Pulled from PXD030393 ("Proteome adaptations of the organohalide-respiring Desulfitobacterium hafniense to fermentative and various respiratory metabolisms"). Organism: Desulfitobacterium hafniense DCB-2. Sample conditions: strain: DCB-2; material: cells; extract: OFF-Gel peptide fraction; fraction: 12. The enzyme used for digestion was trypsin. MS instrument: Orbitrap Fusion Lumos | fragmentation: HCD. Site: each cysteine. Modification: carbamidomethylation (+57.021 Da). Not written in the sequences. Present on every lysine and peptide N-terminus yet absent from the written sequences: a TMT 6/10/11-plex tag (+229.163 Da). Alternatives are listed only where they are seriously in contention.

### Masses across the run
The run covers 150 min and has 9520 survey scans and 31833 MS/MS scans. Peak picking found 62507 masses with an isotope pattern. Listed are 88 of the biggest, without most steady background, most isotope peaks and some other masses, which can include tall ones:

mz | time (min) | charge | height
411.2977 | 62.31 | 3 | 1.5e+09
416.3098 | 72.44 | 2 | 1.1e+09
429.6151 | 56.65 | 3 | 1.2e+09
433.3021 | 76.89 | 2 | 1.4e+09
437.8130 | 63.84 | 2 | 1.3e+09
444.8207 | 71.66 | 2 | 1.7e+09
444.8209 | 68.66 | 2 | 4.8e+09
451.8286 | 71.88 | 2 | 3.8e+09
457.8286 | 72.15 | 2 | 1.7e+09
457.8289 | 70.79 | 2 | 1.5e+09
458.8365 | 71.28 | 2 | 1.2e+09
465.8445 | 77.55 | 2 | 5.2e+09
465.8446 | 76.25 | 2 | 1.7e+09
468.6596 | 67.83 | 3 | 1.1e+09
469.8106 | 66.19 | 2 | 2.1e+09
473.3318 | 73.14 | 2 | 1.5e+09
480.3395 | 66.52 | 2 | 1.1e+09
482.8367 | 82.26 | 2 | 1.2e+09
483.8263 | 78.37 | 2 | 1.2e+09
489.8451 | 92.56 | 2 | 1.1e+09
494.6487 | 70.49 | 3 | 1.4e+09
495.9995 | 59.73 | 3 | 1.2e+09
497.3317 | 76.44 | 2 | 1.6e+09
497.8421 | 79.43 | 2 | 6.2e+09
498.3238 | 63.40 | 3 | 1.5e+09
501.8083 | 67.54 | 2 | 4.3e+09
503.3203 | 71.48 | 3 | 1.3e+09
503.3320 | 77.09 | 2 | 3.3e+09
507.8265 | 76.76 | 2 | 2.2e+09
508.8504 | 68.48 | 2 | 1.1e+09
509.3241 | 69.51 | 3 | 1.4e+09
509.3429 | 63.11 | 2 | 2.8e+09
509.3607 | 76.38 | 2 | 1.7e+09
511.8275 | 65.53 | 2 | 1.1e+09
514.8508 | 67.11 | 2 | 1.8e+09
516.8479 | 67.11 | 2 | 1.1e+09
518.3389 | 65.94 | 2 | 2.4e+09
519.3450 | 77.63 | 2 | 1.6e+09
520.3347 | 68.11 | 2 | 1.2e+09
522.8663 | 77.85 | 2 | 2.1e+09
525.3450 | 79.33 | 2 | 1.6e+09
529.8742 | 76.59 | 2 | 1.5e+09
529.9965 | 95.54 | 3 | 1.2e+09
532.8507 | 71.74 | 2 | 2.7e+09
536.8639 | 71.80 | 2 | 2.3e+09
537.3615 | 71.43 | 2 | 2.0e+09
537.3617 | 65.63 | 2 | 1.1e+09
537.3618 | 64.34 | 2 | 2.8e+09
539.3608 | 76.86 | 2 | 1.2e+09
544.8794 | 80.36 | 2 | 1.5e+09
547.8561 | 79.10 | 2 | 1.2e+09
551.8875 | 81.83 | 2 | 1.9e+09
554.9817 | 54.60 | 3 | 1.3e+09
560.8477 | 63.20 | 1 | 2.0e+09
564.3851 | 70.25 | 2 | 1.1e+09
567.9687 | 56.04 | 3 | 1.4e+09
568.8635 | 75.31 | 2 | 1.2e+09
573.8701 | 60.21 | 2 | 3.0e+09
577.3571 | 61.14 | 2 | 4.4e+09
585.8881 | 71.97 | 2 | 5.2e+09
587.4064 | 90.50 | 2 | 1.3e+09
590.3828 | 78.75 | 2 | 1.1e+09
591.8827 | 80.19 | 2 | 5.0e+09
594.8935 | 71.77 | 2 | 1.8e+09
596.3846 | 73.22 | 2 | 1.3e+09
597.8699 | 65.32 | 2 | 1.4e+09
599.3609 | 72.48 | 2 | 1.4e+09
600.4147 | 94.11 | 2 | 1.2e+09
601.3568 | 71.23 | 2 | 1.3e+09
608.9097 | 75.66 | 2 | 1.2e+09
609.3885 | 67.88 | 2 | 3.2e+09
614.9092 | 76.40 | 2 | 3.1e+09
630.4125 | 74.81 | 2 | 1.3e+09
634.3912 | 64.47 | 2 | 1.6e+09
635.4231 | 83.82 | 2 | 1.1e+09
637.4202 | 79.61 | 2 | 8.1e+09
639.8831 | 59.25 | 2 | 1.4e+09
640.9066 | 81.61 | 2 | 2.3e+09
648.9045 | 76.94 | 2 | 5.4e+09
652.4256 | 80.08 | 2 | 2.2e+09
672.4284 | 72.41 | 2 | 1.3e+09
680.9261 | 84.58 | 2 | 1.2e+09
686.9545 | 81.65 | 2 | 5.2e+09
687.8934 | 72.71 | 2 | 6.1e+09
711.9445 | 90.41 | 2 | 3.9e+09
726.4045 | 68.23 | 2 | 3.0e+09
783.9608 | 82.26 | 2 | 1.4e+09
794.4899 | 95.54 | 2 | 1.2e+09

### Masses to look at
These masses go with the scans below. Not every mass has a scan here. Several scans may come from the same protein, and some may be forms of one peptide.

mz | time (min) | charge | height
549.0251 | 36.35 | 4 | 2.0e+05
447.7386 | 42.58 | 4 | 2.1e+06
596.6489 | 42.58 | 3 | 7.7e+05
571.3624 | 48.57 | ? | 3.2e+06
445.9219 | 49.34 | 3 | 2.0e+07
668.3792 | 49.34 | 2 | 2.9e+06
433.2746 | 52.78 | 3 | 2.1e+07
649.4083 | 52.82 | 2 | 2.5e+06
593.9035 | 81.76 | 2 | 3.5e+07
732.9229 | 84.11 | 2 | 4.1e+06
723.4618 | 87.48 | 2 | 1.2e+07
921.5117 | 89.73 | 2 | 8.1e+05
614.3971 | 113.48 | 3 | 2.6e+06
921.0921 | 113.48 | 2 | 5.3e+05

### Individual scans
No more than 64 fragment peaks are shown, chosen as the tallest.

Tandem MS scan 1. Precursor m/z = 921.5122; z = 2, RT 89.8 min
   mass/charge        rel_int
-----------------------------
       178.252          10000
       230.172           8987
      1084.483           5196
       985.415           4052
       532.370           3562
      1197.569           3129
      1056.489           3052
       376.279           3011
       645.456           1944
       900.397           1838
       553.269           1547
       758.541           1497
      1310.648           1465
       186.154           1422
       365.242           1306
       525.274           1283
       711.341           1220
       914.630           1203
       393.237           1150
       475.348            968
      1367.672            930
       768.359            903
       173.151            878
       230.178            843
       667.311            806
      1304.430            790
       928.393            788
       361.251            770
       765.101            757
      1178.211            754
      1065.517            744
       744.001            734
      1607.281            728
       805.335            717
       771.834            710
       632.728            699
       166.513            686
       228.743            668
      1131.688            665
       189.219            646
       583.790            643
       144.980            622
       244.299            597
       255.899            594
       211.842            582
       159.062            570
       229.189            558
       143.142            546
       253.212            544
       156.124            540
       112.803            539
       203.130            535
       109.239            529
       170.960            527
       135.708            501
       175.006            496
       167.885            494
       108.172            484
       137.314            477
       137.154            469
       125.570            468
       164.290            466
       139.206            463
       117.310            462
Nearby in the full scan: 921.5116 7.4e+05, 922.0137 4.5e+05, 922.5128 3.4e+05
Top candidate: YCGTGCGVLIGVK
Posterior probability: 99%
Runners-up: none in contention
Ion assignments: 230.172 cleaved tag; 365.242 a1; 376.279 y1; 393.237 b1; 475.348 y2; 525.274 a2; 532.370 y3; 553.269 b2; 645.456 y4; 711.341 b4; 758.541 y5; 768.359 b5; 900.397 a6; 914.630 y7; 928.393 b6; 985.415 b7; 1056.489 a8; 1084.483 b8; 1131.688 y9; 1197.569 b9; 1310.648 b10; 1367.672 b11

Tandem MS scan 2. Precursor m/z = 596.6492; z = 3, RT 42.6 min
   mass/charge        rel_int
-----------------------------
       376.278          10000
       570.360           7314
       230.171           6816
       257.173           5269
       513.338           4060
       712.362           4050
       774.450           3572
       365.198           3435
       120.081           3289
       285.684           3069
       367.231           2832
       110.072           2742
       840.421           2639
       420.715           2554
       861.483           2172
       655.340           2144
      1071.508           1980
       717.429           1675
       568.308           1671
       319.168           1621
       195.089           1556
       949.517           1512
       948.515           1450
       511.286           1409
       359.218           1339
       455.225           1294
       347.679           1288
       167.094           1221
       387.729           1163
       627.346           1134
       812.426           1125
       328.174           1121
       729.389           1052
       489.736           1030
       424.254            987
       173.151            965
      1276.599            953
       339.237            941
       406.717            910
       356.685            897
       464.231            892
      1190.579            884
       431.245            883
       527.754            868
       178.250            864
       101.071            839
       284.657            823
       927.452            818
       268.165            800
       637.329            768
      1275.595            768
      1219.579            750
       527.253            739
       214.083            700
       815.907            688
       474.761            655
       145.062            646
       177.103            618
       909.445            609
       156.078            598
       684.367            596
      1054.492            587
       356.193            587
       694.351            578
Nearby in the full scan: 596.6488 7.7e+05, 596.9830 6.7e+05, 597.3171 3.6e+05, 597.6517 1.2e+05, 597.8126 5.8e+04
Top candidate: HGSGSGQSSGFGHK
Posterior probability: 99%
Runners-up: none in contention
Ion assignments: 101.071 immonium Q; 110.072 immonium H; 120.081 immonium F; 145.062 internal GS; 167.094 internal GH-CO; 195.089 internal GH; 230.171 cleaved tag; 257.173 y2(2+); 284.657 b4(2+); 285.684 y3(2+); 319.168 b5-H2O(2+); 328.174 b5(2+); 339.237 a1; 347.679 b6-H2O(2+); 356.685 b6(2+); 359.218 y4(2+); 367.231 b1; 376.278 y1; 387.729 y5(2+); 420.715 b7(2+); 424.254 b2; 431.245 y6(2+); 455.225 b8-H2O(2+); 464.231 b8(2+); 474.761 y7(2+); 511.286 b3; 513.338 y2; 527.253 b10-H2O(2+); 527.754 b10-H2O(2+) iso1; 568.308 b4; 570.360 y3; 627.346 a5; 637.329 b5-H2O; 655.340 b5; 684.367 a6; 694.351 b6-H2O; 712.362 b6; 717.429 y4; 774.450 y5; 812.426 a7; 840.421 b7; 861.483 y6; 909.445 b8-H2O; 927.452 b8; 948.515 y7; 949.517 y7 iso1; 1071.508 b10; 1275.595 b12; 1276.599 b12 iso1

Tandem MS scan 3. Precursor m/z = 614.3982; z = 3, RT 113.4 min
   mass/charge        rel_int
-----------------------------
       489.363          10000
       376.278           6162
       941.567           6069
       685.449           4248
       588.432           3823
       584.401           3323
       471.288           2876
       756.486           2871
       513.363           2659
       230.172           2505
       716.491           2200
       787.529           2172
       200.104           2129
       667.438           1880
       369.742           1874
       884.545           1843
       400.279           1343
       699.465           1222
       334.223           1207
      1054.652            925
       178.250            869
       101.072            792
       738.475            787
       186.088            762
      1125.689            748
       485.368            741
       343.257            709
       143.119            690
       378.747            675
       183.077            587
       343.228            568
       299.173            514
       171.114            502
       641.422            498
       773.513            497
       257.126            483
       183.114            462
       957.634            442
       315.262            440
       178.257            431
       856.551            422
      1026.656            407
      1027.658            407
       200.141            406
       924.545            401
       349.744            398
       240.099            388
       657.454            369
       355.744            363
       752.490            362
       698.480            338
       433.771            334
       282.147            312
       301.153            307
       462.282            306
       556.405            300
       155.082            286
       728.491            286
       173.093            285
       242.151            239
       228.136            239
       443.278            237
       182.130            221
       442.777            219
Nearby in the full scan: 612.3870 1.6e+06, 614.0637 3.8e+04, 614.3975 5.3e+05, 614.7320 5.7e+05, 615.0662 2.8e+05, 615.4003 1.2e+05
Top candidate: IGIATAQGLAQVLK
Posterior probability: 99%
Runners-up: none in contention
Ion assignments: 101.072 immonium Q; 143.119 internal GI-CO; 155.082 internal AT-H2O; 171.114 internal GI; 173.093 internal AT; 186.088 internal QG; 200.104 internal AQ; 200.141 internal QV-CO; 228.136 internal QV; 230.172 cleaved tag; 242.151 internal GIA; 257.126 internal AQG; 299.173 internal QGL; 301.153 internal TAQ; 315.262 a1; 343.257 b1; 376.278 y1; 400.279 b2; 485.368 a3; 489.363 y2; 513.363 b3; 556.405 a4; 584.401 b4; 588.432 y3; 657.454 a5; 667.438 b5-H2O; 685.449 b5; 698.480 y4-H2O; 699.465 y4-NH3; 716.491 y4; 728.491 a6; 738.475 b6-H2O; 756.486 b6; 787.529 y5; 856.551 a7; 884.545 b7; 924.545 b8-NH3; 941.567 b8; 957.634 y7; 1026.656 a9; 1027.658 a9 iso1; 1054.652 b9; 1125.689 b10

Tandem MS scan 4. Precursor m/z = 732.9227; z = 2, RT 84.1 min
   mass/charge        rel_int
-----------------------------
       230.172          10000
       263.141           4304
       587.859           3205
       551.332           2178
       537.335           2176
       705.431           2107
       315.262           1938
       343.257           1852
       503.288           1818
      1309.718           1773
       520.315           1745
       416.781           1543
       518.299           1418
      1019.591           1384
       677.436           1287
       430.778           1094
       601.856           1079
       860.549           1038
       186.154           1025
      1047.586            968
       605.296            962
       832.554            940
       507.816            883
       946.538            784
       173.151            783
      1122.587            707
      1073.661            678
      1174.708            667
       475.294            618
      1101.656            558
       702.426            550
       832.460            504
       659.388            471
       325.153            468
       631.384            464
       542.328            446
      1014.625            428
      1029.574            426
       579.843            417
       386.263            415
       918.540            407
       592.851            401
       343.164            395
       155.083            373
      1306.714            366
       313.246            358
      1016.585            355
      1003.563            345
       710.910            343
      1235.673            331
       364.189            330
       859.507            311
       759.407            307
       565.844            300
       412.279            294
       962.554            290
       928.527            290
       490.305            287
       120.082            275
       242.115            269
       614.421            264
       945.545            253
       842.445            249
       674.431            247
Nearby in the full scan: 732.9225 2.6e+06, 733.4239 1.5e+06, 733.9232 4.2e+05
Top candidate: ICKPGSTPF
Posterior probability: 99%
Runners-up: none in contention
Ion assignments: 120.082 immonium F; 230.172 cleaved tag; 242.115 internal PGS; 263.141 y2; 315.262 a1; 343.164 internal PGST; 343.257 b1; 364.189 y3; 475.294 a2; 503.288 b2; 507.816 b5(2+); 542.328 b6-H2O(2+); 551.332 b6(2+); 592.851 b7-H2O(2+); 601.856 b7(2+); 605.296 y6; 832.554 a3; 860.549 b3; 962.554 y7; 1014.625 b5; 1073.661 a6; 1101.656 b6; 1122.587 y8

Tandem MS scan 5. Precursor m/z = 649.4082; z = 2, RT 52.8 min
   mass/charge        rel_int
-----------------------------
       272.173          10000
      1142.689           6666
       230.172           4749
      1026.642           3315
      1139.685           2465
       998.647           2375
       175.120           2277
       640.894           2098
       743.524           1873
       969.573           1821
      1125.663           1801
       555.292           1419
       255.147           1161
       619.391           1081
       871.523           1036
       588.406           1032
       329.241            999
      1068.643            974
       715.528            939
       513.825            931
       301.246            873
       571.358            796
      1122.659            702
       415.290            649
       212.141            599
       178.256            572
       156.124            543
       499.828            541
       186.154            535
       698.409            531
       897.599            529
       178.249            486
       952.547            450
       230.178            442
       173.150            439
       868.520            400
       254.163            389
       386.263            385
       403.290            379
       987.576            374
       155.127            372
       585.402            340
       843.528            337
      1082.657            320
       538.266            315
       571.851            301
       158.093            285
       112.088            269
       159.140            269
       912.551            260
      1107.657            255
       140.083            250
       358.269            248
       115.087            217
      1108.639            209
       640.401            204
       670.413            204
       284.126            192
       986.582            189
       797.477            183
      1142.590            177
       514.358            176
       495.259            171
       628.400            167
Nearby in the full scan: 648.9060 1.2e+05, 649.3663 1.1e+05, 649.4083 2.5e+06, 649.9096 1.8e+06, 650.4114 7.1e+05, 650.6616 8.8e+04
Top candidate: VGKPGEPR
Posterior probability: 99%
Runners-up: none in contention
Ion assignments: 112.088 immonium R-NH3; 158.093 y1-NH3; 175.120 y1; 230.172 cleaved tag; 254.163 y2-H2O; 255.147 y2-NH3; 272.173 y2; 284.126 internal PGE; 301.246 a1; 329.241 b1; 358.269 a2; 386.263 b2; 415.290 internal GK; 513.825 b6(2+); 538.266 y5-NH3; 555.292 y5; 640.401 precursor-H2O(2+); 640.894 precursor-NH3(2+); 715.528 a3; 743.524 b3; 897.599 b5; 912.551 y6; 952.547 y7-NH3; 969.573 y7; 998.647 a6; 1026.642 b6

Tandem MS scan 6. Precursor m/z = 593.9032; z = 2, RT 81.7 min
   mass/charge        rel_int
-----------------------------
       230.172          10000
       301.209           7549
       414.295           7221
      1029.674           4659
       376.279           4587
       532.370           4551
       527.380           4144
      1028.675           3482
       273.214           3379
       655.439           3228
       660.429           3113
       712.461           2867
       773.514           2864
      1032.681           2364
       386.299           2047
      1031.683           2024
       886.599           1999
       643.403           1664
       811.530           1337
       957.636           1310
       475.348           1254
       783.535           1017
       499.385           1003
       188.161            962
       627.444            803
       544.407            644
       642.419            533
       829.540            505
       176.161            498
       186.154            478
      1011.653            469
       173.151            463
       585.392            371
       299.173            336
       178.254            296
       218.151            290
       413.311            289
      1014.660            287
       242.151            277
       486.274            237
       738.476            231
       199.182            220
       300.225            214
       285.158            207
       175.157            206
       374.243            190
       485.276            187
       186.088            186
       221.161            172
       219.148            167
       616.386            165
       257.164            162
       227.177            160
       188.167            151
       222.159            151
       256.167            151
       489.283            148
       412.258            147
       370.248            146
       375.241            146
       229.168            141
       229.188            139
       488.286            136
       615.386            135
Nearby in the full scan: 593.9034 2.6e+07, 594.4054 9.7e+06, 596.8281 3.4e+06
Top candidate: ALLQGVK
Posterior probability: 99%
Runners-up: none in contention
Ion assignments: 186.088 internal QG; 199.182 internal LL-CO; 227.177 internal LL; 230.172 cleaved tag; 242.151 internal LQ; 273.214 a1; 285.158 internal QGV; 299.173 internal LQG; 301.209 b1; 376.279 y1; 386.299 a2; 412.258 internal LLQG; 414.295 b2; 475.348 y2; 499.385 a3; 527.380 b3; 532.370 y3; 585.392 precursor-NH3(2+); 627.444 a4; 642.419 y4-H2O; 643.403 y4-NH3; 655.439 b4; 660.429 y4; 712.461 b5; 773.514 y5; 783.535 a6; 811.530 b6; 886.599 y6

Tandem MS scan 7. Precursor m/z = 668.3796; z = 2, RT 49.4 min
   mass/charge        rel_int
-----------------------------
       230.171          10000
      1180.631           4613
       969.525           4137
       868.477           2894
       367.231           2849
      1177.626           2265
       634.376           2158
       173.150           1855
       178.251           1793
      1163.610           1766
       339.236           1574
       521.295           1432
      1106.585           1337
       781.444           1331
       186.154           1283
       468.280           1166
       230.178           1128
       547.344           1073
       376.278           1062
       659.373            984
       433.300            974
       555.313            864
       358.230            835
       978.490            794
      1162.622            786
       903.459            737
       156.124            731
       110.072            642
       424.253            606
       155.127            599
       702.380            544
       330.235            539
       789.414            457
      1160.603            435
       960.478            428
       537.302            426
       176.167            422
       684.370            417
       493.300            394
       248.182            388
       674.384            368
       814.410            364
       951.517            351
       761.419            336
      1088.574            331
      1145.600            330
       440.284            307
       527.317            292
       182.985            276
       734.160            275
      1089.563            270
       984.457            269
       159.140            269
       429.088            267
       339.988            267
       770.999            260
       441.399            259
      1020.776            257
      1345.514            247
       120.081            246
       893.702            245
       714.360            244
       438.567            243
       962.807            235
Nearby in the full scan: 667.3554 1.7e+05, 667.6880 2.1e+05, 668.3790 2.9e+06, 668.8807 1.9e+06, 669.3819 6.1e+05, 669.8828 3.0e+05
Top candidate: HTSFSNGK
Posterior probability: 99%
Runners-up: none in contention
Ion assignments: 110.072 immonium H; 120.081 immonium F; 230.171 cleaved tag; 339.236 a1; 367.231 b1; 376.278 y1; 433.300 y2; 440.284 a2; 468.280 b2; 527.317 a3; 537.302 b3-H2O; 547.344 y3; 555.313 b3; 634.376 y4; 659.373 precursor-H2O(2+); 674.384 a4; 684.370 b4-H2O; 702.380 b4; 761.419 a5; 781.444 y5; 789.414 b5; 868.477 y6; 903.459 b6; 951.517 y7-H2O; 960.478 b7; 969.525 y7

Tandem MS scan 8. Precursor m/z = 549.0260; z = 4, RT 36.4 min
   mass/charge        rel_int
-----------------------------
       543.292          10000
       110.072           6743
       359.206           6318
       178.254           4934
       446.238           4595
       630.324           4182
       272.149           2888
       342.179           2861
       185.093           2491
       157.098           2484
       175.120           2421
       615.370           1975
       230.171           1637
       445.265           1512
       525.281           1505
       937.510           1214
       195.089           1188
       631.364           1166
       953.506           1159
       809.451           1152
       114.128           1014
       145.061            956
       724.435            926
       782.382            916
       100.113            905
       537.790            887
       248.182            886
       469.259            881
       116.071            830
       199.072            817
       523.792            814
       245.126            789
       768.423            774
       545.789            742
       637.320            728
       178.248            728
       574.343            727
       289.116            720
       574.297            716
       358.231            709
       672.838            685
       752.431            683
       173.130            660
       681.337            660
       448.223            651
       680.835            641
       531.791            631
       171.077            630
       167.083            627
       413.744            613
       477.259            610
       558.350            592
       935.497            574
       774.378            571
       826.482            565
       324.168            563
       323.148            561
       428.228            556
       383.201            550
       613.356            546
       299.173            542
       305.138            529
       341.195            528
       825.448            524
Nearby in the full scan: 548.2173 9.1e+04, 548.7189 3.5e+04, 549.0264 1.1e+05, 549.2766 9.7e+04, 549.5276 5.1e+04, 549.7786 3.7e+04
Top candidate: QSLGH[+15.9949]GQHGSGSGQSPSPSR
Posterior probability: 40%
Runners-up: QSLGHGQH[+15.9949]GSGSGQSPSPSR (30%)
The site of the modification is ambiguous.
Ion assignments (first sequence): 110.072 immonium H; 145.061 internal GS; 157.098 internal SP-CO; 167.083 internal SP-H2O; 175.120 y1; 185.093 internal SP; 195.089 internal HG; 230.171 cleaved tag; 245.126 y2-NH3; 272.149 y5(2+); 289.116 internal GSGS; 323.148 internal GQH; 324.168 internal LGH[+15.9949]; 341.195 y3-H2O; 342.179 y3-NH3; 358.231 b1; 359.206 y3; 383.201 b9(3+); 428.228 y4-H2O; 445.265 b2; 446.238 y4; 477.259 b7(2+); 525.281 y5-H2O; 543.292 y5; 545.789 b8(2+); 558.350 b3; 574.297 b9(2+); 615.370 b4; 630.324 y6; 637.320 b11-H2O(2+); 680.835 b12-H2O(2+); 681.337 b12-H2O(2+) iso1; 768.423 b5; 782.382 b14(2+); 825.448 b6; 935.497 b7-H2O; 953.506 b7

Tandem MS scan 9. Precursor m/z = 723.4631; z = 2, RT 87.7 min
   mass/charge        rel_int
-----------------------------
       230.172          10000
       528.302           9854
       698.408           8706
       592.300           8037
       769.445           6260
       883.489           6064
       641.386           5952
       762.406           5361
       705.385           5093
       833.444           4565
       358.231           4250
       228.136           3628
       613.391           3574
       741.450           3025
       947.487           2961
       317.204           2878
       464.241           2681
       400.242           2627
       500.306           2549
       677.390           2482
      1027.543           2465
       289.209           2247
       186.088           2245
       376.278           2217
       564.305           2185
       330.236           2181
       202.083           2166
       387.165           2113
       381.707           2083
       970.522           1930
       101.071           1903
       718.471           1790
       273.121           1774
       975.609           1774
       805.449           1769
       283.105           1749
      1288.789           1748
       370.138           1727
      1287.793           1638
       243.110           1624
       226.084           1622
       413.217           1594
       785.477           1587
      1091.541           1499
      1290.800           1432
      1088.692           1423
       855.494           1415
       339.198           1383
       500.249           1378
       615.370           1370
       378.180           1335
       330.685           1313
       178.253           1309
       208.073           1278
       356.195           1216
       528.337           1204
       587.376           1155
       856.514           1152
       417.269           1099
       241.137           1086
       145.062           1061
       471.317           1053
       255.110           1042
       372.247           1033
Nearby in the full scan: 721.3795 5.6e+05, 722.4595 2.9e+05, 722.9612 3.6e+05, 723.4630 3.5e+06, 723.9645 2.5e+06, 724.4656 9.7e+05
Top candidate: QLGSLGATLK
Posterior probability: 90%
Runners-up: none in contention
Ion assignments: 101.071 immonium Q; 230.172 cleaved tag; 330.236 a1; 358.231 b1; 376.278 y1; 471.317 b2; 528.337 b3; 587.376 a4; 615.370 b4; 718.471 y5; 785.477 b6; 856.514 b7; 975.609 y8; 1088.692 y9

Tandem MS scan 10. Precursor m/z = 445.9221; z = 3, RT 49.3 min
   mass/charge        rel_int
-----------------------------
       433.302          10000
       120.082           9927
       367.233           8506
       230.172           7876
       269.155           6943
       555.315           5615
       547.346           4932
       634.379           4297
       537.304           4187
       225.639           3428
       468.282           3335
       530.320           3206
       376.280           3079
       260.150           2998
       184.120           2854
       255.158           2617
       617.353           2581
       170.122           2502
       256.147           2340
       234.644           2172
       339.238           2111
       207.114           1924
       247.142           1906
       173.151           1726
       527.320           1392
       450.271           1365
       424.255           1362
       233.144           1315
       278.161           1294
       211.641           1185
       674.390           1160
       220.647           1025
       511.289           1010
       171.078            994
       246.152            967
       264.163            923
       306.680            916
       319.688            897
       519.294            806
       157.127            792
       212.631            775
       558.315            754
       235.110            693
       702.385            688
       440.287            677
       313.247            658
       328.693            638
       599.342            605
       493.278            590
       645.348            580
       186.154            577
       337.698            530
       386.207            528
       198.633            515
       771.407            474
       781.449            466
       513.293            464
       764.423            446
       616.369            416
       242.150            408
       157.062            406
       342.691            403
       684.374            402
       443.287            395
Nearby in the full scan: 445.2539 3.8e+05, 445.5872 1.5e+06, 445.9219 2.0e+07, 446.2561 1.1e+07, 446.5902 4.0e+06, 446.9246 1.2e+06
Same neutral mass as scan 7, in a different charge state and at about the same time. Shared peaks include scan 7's b2, b3, b4, y1, y2, y3, y4 and y5.
Top candidate: HTSFSNGK
Posterior probability: 99%
Runners-up: none in contention
Ion assignments: 120.082 immonium F; 184.120 b1(2+); 207.114 internal SF-CO; 225.639 b2-H2O(2+); 230.172 cleaved tag; 234.644 b2(2+); 235.110 internal SF; 269.155 b3-H2O(2+); 278.161 b3(2+); 339.238 a1; 342.691 b4-H2O(2+); 367.233 b1; 376.280 y1; 386.207 b5-H2O(2+); 433.302 y2; 440.287 a2; 450.271 b2-H2O; 468.282 b2; 527.320 a3; 530.320 y3-NH3; 537.304 b3-H2O; 547.346 y3; 555.315 b3; 616.369 y4-H2O; 617.353 y4-NH3; 634.379 y4; 674.390 a4; 684.374 b4-H2O; 702.385 b4; 764.423 y5-NH3; 771.407 b5-H2O; 781.449 y5

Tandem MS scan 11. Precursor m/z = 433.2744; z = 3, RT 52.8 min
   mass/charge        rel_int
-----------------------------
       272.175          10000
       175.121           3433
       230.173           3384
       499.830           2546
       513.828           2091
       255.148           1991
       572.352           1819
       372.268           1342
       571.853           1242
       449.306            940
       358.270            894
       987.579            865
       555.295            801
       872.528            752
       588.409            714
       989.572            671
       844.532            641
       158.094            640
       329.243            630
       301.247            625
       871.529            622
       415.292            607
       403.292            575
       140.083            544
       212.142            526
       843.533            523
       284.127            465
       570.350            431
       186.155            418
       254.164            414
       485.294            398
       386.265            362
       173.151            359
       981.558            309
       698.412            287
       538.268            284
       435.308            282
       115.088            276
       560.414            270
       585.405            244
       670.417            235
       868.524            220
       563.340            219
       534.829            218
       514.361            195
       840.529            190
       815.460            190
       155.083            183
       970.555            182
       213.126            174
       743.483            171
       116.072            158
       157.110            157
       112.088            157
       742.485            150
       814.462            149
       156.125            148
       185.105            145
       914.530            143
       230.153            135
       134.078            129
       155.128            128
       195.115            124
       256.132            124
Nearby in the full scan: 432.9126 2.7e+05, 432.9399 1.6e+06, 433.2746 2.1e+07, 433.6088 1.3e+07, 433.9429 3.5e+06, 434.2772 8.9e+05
Same neutral mass as scan 5, in a different charge state and at about the same time. The peaks in common include scan 5's b1, b2, b6(2+), y1, y2 and y5.
Top candidate: VGKPGEPR
Posterior probability: 99%
Runners-up: none in contention
Ion assignments: 112.088 immonium R-NH3; 155.083 internal PG; 157.110 y1-H2O; 158.094 y1-NH3; 175.121 y1; 230.173 cleaved tag; 254.164 y2-H2O; 255.148 y2-NH3; 272.175 y2; 284.127 internal PGE; 301.247 a1; 329.243 b1; 358.270 a2; 372.268 b3(2+); 386.265 b2; 415.292 internal GK; 449.306 b5(2+); 485.294 y7(2+); 513.828 b6(2+); 538.268 y5-NH3; 555.295 y5

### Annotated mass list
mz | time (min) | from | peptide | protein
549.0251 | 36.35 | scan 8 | QSLGH[+15.9949]GQHGSGSGQSPSPSR (only a guess) | HRNR of Homo sapiens, a contaminant, if the peptide is right
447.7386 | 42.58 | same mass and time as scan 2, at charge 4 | HGSGSGQSSGFGHK | HRNR of Homo sapiens, a contaminant
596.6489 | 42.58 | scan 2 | HGSGSGQSSGFGHK | HRNR of Homo sapiens, a contaminant
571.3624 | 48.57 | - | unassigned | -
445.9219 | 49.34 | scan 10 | HTSFSNGK | napA
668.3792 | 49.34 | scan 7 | HTSFSNGK | napA
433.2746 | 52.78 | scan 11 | VGKPGEPR | napA
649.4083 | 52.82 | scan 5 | VGKPGEPR | napA
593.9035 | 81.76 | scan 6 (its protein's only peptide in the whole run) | ALLQGVK | 1-(5-phosphoribosyl)-5-amino-4-imidazole-carboxylate (AIR) carboxylase (B8FYL2) (rests on one peptide)
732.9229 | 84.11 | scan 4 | ICKPGSTPF | napA
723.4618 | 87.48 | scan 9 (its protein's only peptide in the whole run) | QLGSLGATLK | Phosphodiester glycosidase domain-containing protein (B8FUP3) (rests on one peptide)
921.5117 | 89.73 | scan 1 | YCGTGCGVLIGVK | napA
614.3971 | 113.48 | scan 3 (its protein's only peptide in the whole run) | IGIATAQGLAQVLK | Peptidase M22 glycoprotease (B8G2C9) (rests on one peptide)
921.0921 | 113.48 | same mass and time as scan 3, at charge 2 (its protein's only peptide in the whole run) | IGIATAQGLAQVLK | Peptidase M22 glycoprotease (B8G2C9) (rests on one peptide)

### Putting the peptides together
- Scans 1, 4, 5, 7, 10 and 11: 4 peptides of Nitrate reductase (napA, B8G227). These scans cover residues 57-69, 291-298, 374-382 and 709-716 of its 758 residues.